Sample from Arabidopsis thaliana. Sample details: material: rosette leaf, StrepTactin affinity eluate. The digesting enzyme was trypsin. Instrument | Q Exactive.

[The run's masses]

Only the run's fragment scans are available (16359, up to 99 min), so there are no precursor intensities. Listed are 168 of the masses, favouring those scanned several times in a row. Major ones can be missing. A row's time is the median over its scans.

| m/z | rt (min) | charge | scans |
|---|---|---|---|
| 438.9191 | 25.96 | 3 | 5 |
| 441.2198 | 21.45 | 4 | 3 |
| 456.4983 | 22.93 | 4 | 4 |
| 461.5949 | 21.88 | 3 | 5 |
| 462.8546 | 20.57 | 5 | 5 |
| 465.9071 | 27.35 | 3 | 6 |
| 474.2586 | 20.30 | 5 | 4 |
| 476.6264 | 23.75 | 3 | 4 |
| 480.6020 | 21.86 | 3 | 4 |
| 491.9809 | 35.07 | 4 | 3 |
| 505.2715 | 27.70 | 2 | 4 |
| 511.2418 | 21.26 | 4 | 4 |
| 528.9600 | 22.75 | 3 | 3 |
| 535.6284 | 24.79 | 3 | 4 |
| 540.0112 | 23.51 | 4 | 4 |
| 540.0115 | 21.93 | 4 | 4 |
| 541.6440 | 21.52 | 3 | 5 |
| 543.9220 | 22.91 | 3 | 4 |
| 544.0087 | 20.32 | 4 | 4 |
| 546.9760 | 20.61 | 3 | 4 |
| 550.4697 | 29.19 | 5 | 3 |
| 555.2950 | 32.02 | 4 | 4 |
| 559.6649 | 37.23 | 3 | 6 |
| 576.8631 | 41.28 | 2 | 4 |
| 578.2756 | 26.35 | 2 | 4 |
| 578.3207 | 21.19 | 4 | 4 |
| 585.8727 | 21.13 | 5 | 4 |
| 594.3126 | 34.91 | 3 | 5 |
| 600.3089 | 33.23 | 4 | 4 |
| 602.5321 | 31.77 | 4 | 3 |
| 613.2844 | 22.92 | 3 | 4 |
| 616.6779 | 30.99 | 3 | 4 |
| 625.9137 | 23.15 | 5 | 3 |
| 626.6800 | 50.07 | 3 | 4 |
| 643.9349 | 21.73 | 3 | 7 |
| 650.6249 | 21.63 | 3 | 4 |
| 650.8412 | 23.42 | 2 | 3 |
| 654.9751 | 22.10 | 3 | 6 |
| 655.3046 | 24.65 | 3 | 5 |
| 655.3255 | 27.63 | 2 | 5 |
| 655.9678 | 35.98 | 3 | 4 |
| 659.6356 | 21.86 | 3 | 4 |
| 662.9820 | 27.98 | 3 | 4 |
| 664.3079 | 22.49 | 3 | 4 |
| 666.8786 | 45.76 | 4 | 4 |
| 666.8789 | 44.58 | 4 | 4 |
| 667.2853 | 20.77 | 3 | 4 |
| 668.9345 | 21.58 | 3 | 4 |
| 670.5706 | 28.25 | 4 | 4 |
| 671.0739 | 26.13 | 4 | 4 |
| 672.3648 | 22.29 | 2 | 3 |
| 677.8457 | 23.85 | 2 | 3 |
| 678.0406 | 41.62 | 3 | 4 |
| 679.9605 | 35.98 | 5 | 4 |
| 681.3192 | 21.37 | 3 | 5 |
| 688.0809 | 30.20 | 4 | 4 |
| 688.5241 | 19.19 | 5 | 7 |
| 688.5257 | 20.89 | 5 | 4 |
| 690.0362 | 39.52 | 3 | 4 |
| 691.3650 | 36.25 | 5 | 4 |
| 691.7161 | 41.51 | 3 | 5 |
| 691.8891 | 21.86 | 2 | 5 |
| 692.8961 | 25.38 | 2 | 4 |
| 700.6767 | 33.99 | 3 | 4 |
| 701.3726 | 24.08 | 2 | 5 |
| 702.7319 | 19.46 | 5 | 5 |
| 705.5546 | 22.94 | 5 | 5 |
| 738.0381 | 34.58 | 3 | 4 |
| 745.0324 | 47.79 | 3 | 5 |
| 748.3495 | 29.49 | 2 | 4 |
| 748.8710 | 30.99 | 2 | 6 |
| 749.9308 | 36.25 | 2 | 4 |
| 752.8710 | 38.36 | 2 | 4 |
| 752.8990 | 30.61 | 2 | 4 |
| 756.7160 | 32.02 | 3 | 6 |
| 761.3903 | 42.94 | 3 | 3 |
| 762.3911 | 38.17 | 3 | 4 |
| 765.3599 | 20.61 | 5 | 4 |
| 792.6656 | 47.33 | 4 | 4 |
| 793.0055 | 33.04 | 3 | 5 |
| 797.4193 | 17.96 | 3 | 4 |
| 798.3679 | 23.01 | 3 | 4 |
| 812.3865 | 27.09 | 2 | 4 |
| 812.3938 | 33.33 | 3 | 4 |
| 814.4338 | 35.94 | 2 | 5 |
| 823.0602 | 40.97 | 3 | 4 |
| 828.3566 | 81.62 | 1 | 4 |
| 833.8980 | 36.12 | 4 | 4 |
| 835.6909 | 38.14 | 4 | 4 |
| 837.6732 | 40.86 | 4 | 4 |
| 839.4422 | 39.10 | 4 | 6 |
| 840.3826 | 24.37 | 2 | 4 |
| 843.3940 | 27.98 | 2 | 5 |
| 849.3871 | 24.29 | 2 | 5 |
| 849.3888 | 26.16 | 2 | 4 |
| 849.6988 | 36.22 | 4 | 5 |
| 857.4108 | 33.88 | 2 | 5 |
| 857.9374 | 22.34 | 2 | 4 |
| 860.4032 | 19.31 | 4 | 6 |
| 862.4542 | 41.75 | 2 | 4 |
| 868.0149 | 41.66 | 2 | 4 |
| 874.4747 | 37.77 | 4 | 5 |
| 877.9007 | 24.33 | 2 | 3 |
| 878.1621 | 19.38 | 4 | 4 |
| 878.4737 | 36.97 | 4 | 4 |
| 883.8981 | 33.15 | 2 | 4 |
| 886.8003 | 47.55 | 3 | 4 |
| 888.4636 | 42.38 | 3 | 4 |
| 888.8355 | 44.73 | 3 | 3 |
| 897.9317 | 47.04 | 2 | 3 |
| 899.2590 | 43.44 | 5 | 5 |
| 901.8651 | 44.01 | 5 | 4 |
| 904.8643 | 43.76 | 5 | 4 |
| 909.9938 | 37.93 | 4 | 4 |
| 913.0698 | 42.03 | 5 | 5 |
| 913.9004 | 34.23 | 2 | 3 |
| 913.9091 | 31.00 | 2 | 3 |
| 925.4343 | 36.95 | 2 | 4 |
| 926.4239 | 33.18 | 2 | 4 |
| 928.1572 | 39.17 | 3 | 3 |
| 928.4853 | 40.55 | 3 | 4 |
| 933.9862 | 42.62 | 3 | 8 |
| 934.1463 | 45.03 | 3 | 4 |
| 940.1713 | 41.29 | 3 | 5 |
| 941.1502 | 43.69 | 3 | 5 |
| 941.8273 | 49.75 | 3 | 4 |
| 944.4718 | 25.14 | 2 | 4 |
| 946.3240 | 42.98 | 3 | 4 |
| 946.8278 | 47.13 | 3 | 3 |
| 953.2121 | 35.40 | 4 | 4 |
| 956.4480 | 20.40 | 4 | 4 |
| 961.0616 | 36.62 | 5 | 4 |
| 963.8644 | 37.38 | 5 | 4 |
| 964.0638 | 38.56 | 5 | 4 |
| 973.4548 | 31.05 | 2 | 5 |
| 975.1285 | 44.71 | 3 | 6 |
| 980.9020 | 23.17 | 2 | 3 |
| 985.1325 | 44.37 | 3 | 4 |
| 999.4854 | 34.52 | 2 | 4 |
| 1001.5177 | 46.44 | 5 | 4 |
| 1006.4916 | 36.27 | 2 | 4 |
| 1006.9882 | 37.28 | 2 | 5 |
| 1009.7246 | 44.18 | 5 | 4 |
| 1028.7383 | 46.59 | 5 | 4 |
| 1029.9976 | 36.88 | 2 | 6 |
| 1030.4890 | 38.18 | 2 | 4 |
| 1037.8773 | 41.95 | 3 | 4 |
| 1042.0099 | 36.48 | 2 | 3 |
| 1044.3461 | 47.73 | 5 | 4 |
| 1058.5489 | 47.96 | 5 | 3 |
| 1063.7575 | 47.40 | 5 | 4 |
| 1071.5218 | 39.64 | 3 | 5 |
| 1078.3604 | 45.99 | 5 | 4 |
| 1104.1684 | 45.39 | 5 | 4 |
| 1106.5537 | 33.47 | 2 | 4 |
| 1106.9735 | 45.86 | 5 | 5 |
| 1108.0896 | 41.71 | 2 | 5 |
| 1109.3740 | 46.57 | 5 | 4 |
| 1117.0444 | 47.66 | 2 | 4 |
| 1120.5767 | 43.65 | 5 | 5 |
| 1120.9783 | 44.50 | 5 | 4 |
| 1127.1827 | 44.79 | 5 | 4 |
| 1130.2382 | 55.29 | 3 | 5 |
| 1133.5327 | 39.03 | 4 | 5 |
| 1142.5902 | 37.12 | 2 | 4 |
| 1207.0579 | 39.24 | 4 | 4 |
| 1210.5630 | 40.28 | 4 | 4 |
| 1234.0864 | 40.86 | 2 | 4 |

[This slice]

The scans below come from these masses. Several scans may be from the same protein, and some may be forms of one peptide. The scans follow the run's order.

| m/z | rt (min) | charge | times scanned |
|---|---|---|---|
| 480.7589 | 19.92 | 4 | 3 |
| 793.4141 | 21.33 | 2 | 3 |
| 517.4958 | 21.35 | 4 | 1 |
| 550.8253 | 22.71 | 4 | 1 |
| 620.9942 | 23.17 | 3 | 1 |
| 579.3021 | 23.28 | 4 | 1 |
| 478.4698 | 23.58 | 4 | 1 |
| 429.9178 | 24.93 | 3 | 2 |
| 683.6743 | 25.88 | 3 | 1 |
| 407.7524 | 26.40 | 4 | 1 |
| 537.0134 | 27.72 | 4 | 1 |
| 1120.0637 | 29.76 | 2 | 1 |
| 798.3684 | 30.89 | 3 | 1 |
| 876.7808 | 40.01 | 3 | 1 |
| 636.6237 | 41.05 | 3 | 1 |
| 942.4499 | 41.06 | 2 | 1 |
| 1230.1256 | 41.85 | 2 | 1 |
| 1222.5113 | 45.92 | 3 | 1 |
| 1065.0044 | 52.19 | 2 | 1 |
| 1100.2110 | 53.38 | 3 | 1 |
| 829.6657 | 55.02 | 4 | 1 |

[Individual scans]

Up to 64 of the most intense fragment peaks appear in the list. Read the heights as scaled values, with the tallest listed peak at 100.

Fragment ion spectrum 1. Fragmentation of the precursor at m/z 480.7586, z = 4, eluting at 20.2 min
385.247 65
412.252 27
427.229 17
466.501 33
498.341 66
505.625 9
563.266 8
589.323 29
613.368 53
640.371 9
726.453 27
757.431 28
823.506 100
Best hit: GPDHPHEAQKPLDLPIR (fairly confident)
Source protein: Large ribosomal subunit protein uL13c (RPL13, Q9SYL9)
Fragment annotation: 412.25 (y7++), 466.50 (y16++++), 498.34 (y4), 589.32 (y15+++), 613.37 (y5), 640.37 (y11++), 726.45 (y6), 757.43 (y13++), 823.51 (y7)

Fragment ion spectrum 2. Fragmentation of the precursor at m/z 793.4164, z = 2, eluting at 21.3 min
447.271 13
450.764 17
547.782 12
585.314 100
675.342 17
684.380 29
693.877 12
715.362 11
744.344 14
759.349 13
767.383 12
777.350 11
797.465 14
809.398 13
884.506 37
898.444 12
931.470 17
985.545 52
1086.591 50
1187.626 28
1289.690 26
Best hit: AEPTTTTSLVPANQR (confident)
Source protein: Large ribosomal subunit protein uL13c (RPL13, Q9SYL9)
Fragment annotation: 585.31 (y5), 684.38 (y6), 797.47 (y7), 884.51 (y8), 985.55 (y9), 1086.59 (y10), 1187.63 (y11)

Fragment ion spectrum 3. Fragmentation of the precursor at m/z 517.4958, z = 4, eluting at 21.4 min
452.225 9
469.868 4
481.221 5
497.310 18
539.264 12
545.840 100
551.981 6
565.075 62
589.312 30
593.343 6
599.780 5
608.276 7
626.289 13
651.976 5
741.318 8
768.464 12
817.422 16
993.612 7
Best hit: RIGFDLDHDEKDSSYNR (fairly confident)
Source protein: Chaperone protein ClpC2, chloroplastic (CLPC2, Q9SXJ7)
Fragment annotation: 452.23 (y3), 539.26 (y4), 589.31 (b5), 599.78 (b10++), 608.28 (y5-H2O), 626.29 (y5), 741.32 (y6), 817.42 (b7)

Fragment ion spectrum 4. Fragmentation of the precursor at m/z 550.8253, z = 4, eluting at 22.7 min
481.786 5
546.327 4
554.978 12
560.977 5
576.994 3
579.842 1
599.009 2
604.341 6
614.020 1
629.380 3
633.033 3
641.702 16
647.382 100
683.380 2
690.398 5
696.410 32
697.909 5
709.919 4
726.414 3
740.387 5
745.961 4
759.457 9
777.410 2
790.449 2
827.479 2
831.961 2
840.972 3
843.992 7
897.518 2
Best hit: IFPRPTSGPLRPVVHGQTLK (fairly confident)
Source protein: Large ribosomal subunit protein eL13z (RPL13B, P41127) (or a close relative)
Fragment annotation: 546.33 (y5), 614.02 (b17+++), 647.38 (y18+++), 696.41 (y19+++), 709.92 (b13++), 759.46 (b14++), 843.99 (y16++)

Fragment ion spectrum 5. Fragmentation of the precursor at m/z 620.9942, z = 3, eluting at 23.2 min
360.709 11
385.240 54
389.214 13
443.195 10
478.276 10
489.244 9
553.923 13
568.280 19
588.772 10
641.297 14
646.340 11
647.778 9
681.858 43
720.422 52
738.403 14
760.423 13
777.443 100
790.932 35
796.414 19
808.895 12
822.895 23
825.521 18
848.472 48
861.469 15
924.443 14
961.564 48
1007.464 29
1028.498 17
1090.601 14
Best hit: AAQDIANSELAPTH(+57.02)PIR (doubtful)
Source protein: 14-3-3-like protein GF14 chi (GRF1, P42643), if the peptide is right
Fragment annotation: 646.34 (y11++), 681.86 (y12++), 738.40 (y13++), 760.42 (y6-NH3), 777.44 (y6), 848.47 (y7), 961.56 (y8), 1090.60 (y9)

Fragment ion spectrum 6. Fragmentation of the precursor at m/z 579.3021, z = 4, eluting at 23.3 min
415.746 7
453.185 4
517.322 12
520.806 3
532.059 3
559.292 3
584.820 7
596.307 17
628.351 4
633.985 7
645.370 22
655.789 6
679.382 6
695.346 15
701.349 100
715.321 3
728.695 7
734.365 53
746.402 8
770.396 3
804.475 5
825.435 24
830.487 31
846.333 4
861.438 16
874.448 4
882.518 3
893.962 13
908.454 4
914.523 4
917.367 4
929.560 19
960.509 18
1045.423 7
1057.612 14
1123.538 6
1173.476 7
Best hit: IVGEEHYETAQQVK(+57.02)QTLQR (fairly confident)
Source protein: ATP synthase subunit beta, chloroplastic (atpB, P19366)
Fragment annotation: 415.75 (y6++), 584.82 (y9-NH3++), 596.31 (y14+++), 628.35 (y5-NH3), 645.37 (y5), 679.38 (y11++), 701.35 (y17+++), 734.37 (y18+++), 825.44 (y13++), 830.49 (y6), 893.96 (y14++), 929.56 (y7), 1057.61 (y8)

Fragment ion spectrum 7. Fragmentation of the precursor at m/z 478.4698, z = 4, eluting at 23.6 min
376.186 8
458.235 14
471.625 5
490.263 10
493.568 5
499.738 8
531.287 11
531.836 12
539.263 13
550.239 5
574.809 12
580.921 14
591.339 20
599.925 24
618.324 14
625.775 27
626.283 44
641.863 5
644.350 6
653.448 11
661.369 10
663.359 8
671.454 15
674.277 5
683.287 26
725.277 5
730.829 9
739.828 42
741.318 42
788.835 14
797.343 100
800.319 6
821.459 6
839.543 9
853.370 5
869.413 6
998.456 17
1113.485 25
Against scan 3, this peptide measures about 156.10 Da lighter. Shared peaks include that scan's y4, y5 and y6.
Best hit: IGFDLDHDEKDSSYNR (confident)
Source protein: Chaperone protein ClpC2, chloroplastic (CLPC2, Q9SXJ7)
Fragment annotation: 376.19 (int FDL), 499.74 (y8++), 539.26 (y4), 580.92 (y14+++), 599.93 (y15+++), 625.78 (y10++), 626.28 (y5), 674.28 (y11-H2O++), 683.29 (y11++), 730.83 (y12-H2O++), 739.83 (y12++), 741.32 (y6), 788.84 (y13-NH3++), 797.34 (y13++), 869.41 (y7), 998.46 (y8), 1113.49 (y9)

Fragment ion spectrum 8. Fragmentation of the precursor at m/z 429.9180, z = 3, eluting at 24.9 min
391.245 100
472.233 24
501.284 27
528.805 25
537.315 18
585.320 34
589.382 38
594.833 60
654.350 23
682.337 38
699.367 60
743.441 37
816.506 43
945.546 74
Best hit: VDKELNVVMIK (confident)
Source protein: Large ribosomal subunit protein uL3c (RPL3A, Q9SKX4)
Fragment annotation: 391.25 (y3), 472.23 (b4), 528.81 (y9-NH3++), 537.32 (y9++), 585.32 (b5), 589.38 (y5), 594.83 (y10++), 682.34 (b6-NH3), 699.37 (b6), 816.51 (y7), 945.55 (y8)

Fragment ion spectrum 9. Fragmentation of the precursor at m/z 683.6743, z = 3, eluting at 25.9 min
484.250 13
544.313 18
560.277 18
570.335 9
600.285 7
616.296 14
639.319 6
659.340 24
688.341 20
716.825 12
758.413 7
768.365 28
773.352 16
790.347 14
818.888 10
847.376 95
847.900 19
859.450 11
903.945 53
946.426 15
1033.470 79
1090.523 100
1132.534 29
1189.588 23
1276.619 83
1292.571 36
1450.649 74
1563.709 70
Best hit: EILGTC(+57.02)VSVGC(+71.04)TVDGKDPK (leaning)
Source protein: Large ribosomal subunit protein uL11y (RPL12B, Q9LFH5) (or a close relative), if the peptide is right
Fragment annotation: 544.31 (y5), 659.34 (y6), 688.34 (y13++), 758.41 (y7), 768.37 (y14++), 818.89 (y15++), 859.45 (y8), 903.95 (y17++), 1090.52 (y10), 1189.59 (y11), 1276.62 (y12)

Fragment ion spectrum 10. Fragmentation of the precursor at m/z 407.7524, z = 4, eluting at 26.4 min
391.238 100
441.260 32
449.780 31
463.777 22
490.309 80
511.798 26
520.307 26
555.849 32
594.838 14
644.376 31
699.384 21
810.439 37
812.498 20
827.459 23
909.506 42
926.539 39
Against scan 8, the neutral mass is about 340.25 Da heavier. Shared peaks include scan 8's y3 and y10++. Moved by the same mass: scan 8's b4 to 812.50 (b7 here).
Best hit: IVKVDKELNVVMIK (fairly confident)
Source protein: Large ribosomal subunit protein uL3c (RPL3A, Q9SKX4)
Fragment annotation: 391.24 (y3), 490.31 (y4), 511.80 (b9-NH3++), 520.31 (b9++), 594.84 (y10++), 644.38 (y11++), 812.50 (b7)

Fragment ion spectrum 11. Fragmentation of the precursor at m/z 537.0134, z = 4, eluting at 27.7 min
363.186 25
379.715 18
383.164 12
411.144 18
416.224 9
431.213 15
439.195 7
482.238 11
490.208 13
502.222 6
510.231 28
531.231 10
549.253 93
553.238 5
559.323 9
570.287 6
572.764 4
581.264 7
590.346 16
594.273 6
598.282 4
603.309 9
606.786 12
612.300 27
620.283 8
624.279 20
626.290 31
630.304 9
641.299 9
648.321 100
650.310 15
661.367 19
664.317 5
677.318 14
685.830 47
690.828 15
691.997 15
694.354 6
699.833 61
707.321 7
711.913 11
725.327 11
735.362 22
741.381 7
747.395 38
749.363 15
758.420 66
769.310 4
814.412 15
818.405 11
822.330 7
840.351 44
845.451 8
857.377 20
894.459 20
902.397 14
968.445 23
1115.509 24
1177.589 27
Best hit: ASDHVNTDKPWFVVDATDK (confident)
Source protein: Large ribosomal subunit protein uL13c (RPL13, Q9SYL9)
Fragment annotation: 363.19 (y3), 439.20 (int SDHV), 482.24 (a5), 510.23 (b5), 549.25 (y5), 624.28 (b6), 626.29 (b11++), 630.30 (y6-H2O), 648.32 (y6), 690.83 (b12-H2O++), 692.00 (y18+++), 699.83 (b12++), 707.32 (b7-H2O), 725.33 (b7), 747.40 (y7), 749.36 (b13++), 818.41 (y14++), 822.33 (b8-H2O), 840.35 (b8), 894.46 (y8), 968.45 (b9), 1177.59 (y10)

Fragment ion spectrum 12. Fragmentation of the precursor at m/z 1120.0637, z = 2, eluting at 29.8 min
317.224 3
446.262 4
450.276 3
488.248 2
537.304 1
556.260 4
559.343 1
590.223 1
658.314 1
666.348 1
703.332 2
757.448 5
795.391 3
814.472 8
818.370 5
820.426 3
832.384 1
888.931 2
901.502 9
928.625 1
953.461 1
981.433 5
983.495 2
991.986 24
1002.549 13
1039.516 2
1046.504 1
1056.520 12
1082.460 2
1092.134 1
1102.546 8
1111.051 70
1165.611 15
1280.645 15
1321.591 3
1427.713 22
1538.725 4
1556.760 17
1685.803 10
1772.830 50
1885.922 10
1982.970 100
Best hit: QKPISEEFDYTSGPTIEVAK (confident)
Source protein: Large ribosomal subunit protein uL18c (RPL18, Q9SX68)
Fragment annotation: 317.22 (y3), 446.26 (y4), 450.28 (b4-NH3), 537.30 (b5-NH3), 556.26 (int PISEE), 559.34 (y5), 666.35 (b6-NH3), 703.33 (int PISEEF), 757.45 (y7), 795.39 (b7-NH3), 814.47 (y8), 832.38 (b15-NH3++), 888.93 (b16-NH3++), 901.50 (y9), 991.99 (y18++), 1002.55 (y10), 1111.05 (parent-H2O++), 1165.61 (y11), 1280.65 (y12), 1321.59 (b11-NH3), 1427.71 (y13), 1538.73 (y14-H2O), 1556.76 (y14), 1685.80 (y15), 1772.83 (y16), 1885.92 (y17), 1982.97 (y18)

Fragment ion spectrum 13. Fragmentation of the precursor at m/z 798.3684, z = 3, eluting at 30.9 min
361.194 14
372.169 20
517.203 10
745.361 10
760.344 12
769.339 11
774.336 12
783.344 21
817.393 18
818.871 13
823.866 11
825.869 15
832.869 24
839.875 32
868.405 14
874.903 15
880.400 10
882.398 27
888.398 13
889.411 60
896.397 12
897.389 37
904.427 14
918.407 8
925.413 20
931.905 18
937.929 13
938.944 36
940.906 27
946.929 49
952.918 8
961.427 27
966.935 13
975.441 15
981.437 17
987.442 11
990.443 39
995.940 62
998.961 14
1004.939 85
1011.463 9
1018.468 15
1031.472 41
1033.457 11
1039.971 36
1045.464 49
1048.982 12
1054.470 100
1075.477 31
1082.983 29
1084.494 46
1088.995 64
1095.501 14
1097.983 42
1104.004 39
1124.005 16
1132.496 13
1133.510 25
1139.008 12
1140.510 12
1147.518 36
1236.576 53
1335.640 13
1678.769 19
Best hit: unidentified

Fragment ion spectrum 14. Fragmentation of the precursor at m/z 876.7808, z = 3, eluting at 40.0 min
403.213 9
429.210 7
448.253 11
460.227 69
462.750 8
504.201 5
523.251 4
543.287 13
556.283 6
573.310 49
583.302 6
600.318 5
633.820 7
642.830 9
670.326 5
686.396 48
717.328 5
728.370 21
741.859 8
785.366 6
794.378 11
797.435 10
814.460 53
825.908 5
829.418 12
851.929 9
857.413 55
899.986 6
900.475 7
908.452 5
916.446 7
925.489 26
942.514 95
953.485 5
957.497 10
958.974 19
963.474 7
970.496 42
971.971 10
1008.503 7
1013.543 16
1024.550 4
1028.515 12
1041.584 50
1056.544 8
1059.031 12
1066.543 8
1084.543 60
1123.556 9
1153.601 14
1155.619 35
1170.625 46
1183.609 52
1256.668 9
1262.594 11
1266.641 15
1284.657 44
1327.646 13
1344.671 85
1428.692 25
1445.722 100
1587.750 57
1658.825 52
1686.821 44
Best hit: GRDTLGQEINVTC(+71.04)EVQQLLGNNR (fairly confident)
Source protein: ATP synthase subunit beta, chloroplastic (atpB, P19366)
Fragment annotation: 429.21 (b8++), 460.23 (y4), 543.29 (b5), 556.28 (y5-NH3), 573.31 (y5), 583.30 (b11-H2O++), 642.83 (b12++), 686.40 (y6), 728.37 (b7), 785.37 (b14-H2O++), 794.38 (b14++), 797.44 (y7-NH3), 814.46 (y7), 829.42 (a8), 857.41 (b8), 925.49 (y8-NH3), 942.51 (y8), 970.50 (b9), 971.97 (b17++), 1024.55 (y9-NH3), 1028.52 (b18++), 1041.58 (y9), 1056.54 (a10), 1084.54 (b10), 1153.60 (y10-NH3), 1155.62 (a11), 1170.63 (y10), 1183.61 (b11), 1256.67 (a12), 1266.64 (b12-H2O), 1284.66 (b12), 1327.65 (y11-NH3), 1344.67 (y11), 1428.69 (y12-NH3), 1445.72 (y12), 1587.75 (b14), 1658.83 (y14), 1686.82 (b15)

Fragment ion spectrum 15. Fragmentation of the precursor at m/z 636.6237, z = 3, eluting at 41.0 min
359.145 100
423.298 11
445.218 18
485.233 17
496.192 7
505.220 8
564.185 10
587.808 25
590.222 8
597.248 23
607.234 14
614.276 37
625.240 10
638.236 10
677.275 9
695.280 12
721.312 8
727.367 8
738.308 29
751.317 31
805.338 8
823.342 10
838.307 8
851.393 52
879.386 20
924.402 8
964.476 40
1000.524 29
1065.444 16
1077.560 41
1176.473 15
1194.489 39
Best hit: DLQQEIQEGEIEIPEN, carrying an aluminium ion in place of three protons (+23.958 Da) at an undetermined site (tentative)
Source protein: Large ribosomal subunit protein uL11y (RPL12B, Q9LFH5), if the peptide is right
Fragment annotation: 485.23 (b4), 638.24 (b5), 751.32 (b6), 879.39 (b7), 1065.44 (b9), 1176.47 (b10-H2O), 1194.49 (b10)

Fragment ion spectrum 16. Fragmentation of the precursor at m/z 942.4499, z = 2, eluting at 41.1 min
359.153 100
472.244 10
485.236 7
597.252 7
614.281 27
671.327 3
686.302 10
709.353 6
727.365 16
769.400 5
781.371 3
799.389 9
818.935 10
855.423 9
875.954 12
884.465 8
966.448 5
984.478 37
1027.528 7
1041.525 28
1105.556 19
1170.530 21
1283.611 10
Best hit: DLQQEIQEGEIEIPEN (confident)
Source protein: Large ribosomal subunit protein uL11y (RPL12B, Q9LFH5)
Fragment annotation: 359.15 (y3), 472.24 (y4), 485.24 (b4), 597.25 (b5-NH3), 614.28 (b5), 709.35 (b6-H2O), 727.37 (b6), 855.42 (b7), 966.45 (b8-H2O), 984.48 (b8), 1170.53 (b10), 1283.61 (b11)

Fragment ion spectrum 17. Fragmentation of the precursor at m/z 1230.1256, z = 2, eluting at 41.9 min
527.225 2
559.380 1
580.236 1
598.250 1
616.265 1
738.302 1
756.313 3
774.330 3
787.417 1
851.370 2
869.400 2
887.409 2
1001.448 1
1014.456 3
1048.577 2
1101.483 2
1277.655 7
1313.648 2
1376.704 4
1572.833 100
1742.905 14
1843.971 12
Best hit: EAQDTATGIPVVNDSTWDSLVLK (fairly confident)
Source protein: Thioredoxin M1, chloroplastic (At1g03680, O48737)
Fragment annotation: 559.38 (y5), 598.25 (b6-H2O), 616.27 (b6), 756.31 (b8-H2O), 774.33 (b8), 869.40 (b9-H2O), 887.41 (b9), 1048.58 (y9), 1277.66 (y11), 1376.70 (y12), 1572.83 (y14), 1742.91 (y16), 1843.97 (y17)

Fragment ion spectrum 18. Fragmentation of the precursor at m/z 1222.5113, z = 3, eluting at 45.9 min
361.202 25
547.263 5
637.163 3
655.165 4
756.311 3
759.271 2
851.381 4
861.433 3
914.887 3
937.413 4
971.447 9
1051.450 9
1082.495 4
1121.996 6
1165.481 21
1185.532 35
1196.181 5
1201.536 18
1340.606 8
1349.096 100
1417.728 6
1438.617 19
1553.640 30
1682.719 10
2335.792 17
Best hit: not identified

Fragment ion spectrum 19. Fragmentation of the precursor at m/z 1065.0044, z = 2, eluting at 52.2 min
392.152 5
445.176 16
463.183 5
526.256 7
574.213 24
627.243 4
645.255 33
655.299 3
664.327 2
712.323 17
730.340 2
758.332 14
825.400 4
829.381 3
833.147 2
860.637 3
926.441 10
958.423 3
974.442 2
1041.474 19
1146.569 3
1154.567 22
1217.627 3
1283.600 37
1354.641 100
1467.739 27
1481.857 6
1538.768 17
Best hit: QAFDEAIAELDTLGEESYK (confident)
Source protein: 14-3-3-like protein GF14 chi (GRF1, P42643) (or a close relative)
Fragment annotation: 445.18 (b4-NH3), 463.18 (int AFDE), 526.26 (y4), 574.21 (b5-NH3), 645.26 (b6-NH3), 655.30 (y5), 712.32 (y6), 758.33 (b7-NH3), 825.40 (y7), 829.38 (b8-NH3), 926.44 (y8), 958.42 (b9-NH3), 1041.47 (y9), 1154.57 (y10), 1283.60 (y11), 1354.64 (y12), 1467.74 (y13), 1538.77 (y14)

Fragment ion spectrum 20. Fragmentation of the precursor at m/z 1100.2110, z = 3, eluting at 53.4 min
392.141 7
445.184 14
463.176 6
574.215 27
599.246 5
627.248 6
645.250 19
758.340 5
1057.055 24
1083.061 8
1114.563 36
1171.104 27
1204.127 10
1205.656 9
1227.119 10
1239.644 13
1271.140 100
Best hit: (-17.03)-QAFDEAIAELDTLGEESYKDSTLIM(+15.99)QLLR (fairly confident)
Source protein: 14-3-3-like protein GF14 chi (GRF1, P42643) (or a close relative)
Fragment annotation: 574.22 (b5), 627.25 (b6-H2O), 645.25 (b6), 758.34 (b7), 1057.06 (y18++), 1114.56 (y19++), 1171.10 (y20++), 1205.66 (y10), 1227.12 (y21-NH3++), 1271.14 (y22++)

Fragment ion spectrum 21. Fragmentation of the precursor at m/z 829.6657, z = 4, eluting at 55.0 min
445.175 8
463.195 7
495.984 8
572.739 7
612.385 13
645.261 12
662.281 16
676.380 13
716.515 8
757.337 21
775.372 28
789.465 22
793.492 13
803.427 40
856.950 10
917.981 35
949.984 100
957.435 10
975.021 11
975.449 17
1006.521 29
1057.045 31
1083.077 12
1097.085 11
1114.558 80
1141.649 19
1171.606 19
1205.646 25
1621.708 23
Relative to scan 20, this peptide measures about 17.02 Da heavier. The peaks in common include scan 20's y10, y18++ and y19++. Shifted by that mass: scan 20's b6 to 662.28, b7 to 775.37.
Best hit: QAFDEAIAELDTLGEESYKDSTLIM(+15.99)QLLR (fairly confident)
Source protein: 14-3-3-like protein GF14 chi (GRF1, P42643) (or a close relative)
Fragment annotation: 445.18 (b4-NH3), 612.39 (y5-CH4SO), 662.28 (b6), 676.38 (y5), 775.37 (b7), 789.47 (y6), 856.95 (y14++), 917.98 (y16-CH4SO++), 949.98 (y16++), 957.44 (b9-H2O), 975.45 (b9), 1006.52 (y17++), 1057.05 (y18++), 1114.56 (y19++), 1205.65 (y10)

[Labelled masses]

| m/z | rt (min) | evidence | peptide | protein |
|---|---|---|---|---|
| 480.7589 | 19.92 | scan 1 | GPDHPHEAQKPLDLPIR | RPL13 |
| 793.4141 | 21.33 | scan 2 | AEPTTTTSLVPANQR | RPL13 |
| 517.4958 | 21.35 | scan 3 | RIGFDLDHDEKDSSYNR | CLPC2 |
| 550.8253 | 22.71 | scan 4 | IFPRPTSGPLRPVVHGQTLK | RPL13B (or a close relative) |
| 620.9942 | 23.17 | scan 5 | AAQDIANSELAPTH(+57.02)PIR (only a guess) | GRF1, if the peptide is right |
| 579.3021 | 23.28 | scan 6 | IVGEEHYETAQQVK(+57.02)QTLQR | atpB |
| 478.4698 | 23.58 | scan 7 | IGFDLDHDEKDSSYNR | CLPC2 |
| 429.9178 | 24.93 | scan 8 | VDKELNVVMIK | RPL3A |
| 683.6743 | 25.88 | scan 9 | EILGTC(+57.02)VSVGC(+71.04)TVDGKDPK (uncertain) | RPL12B (or a close relative), if the peptide is right |
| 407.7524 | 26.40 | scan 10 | IVKVDKELNVVMIK | RPL3A |
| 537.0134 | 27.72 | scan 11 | ASDHVNTDKPWFVVDATDK | RPL13 |
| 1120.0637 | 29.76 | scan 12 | QKPISEEFDYTSGPTIEVAK | RPL18 |
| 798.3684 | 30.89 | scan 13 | unassigned | - |
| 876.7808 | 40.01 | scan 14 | GRDTLGQEINVTC(+71.04)EVQQLLGNNR | atpB |
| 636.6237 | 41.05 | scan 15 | DLQQEIQEGEIEIPEN and an aluminium ion in place of three protons (+23.958 Da), position not fixed by the fragments (only a guess) | RPL12B, if the peptide is right |
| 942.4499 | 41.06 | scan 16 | DLQQEIQEGEIEIPEN | RPL12B |
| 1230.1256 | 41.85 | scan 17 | EAQDTATGIPVVNDSTWDSLVLK | At1g03680 |
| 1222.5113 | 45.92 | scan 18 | unassigned | - |
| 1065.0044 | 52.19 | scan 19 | QAFDEAIAELDTLGEESYK | GRF1 (or a close relative) |
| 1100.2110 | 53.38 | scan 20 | (-17.03)-QAFDEAIAELDTLGEESYKDSTLIM(+15.99)QLLR | GRF1 (or a close relative) |
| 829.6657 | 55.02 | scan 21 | QAFDEAIAELDTLGEESYKDSTLIM(+15.99)QLLR | GRF1 (or a close relative) |

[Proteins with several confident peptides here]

- Scans 1, 2 and 11: 3 peptides of Large ribosomal subunit protein uL13c (RPL13, Q9SYL9). These scans cover residues 59-73, 95-113 and 217-233 of its 241 residues.
- Scans 3 and 7: 2 peptides of Chaperone protein ClpC2, chloroplastic (CLPC2, Q9SXJ7). These scans cover residues 792-808 of its 952 residues.
- Scans 6 and 14: 2 peptides of ATP synthase subunit beta, chloroplastic (atpB, P19366). These scans cover residues 51-73 and 379-397 of its 498 residues.
- Scans 8 and 10: 2 peptides of Large ribosomal subunit protein uL3c (RPL3A, Q9SKX4). These scans cover residues 232-245 of its 271 residues.
- Scans 19, 20 and 21: 2 peptides of 14-3-3-like protein GF14 chi (GRF1, P42643). These scans cover residues 205-233 of its 267 residues. Each could also come from a close relative. Scan 5 may belong here too.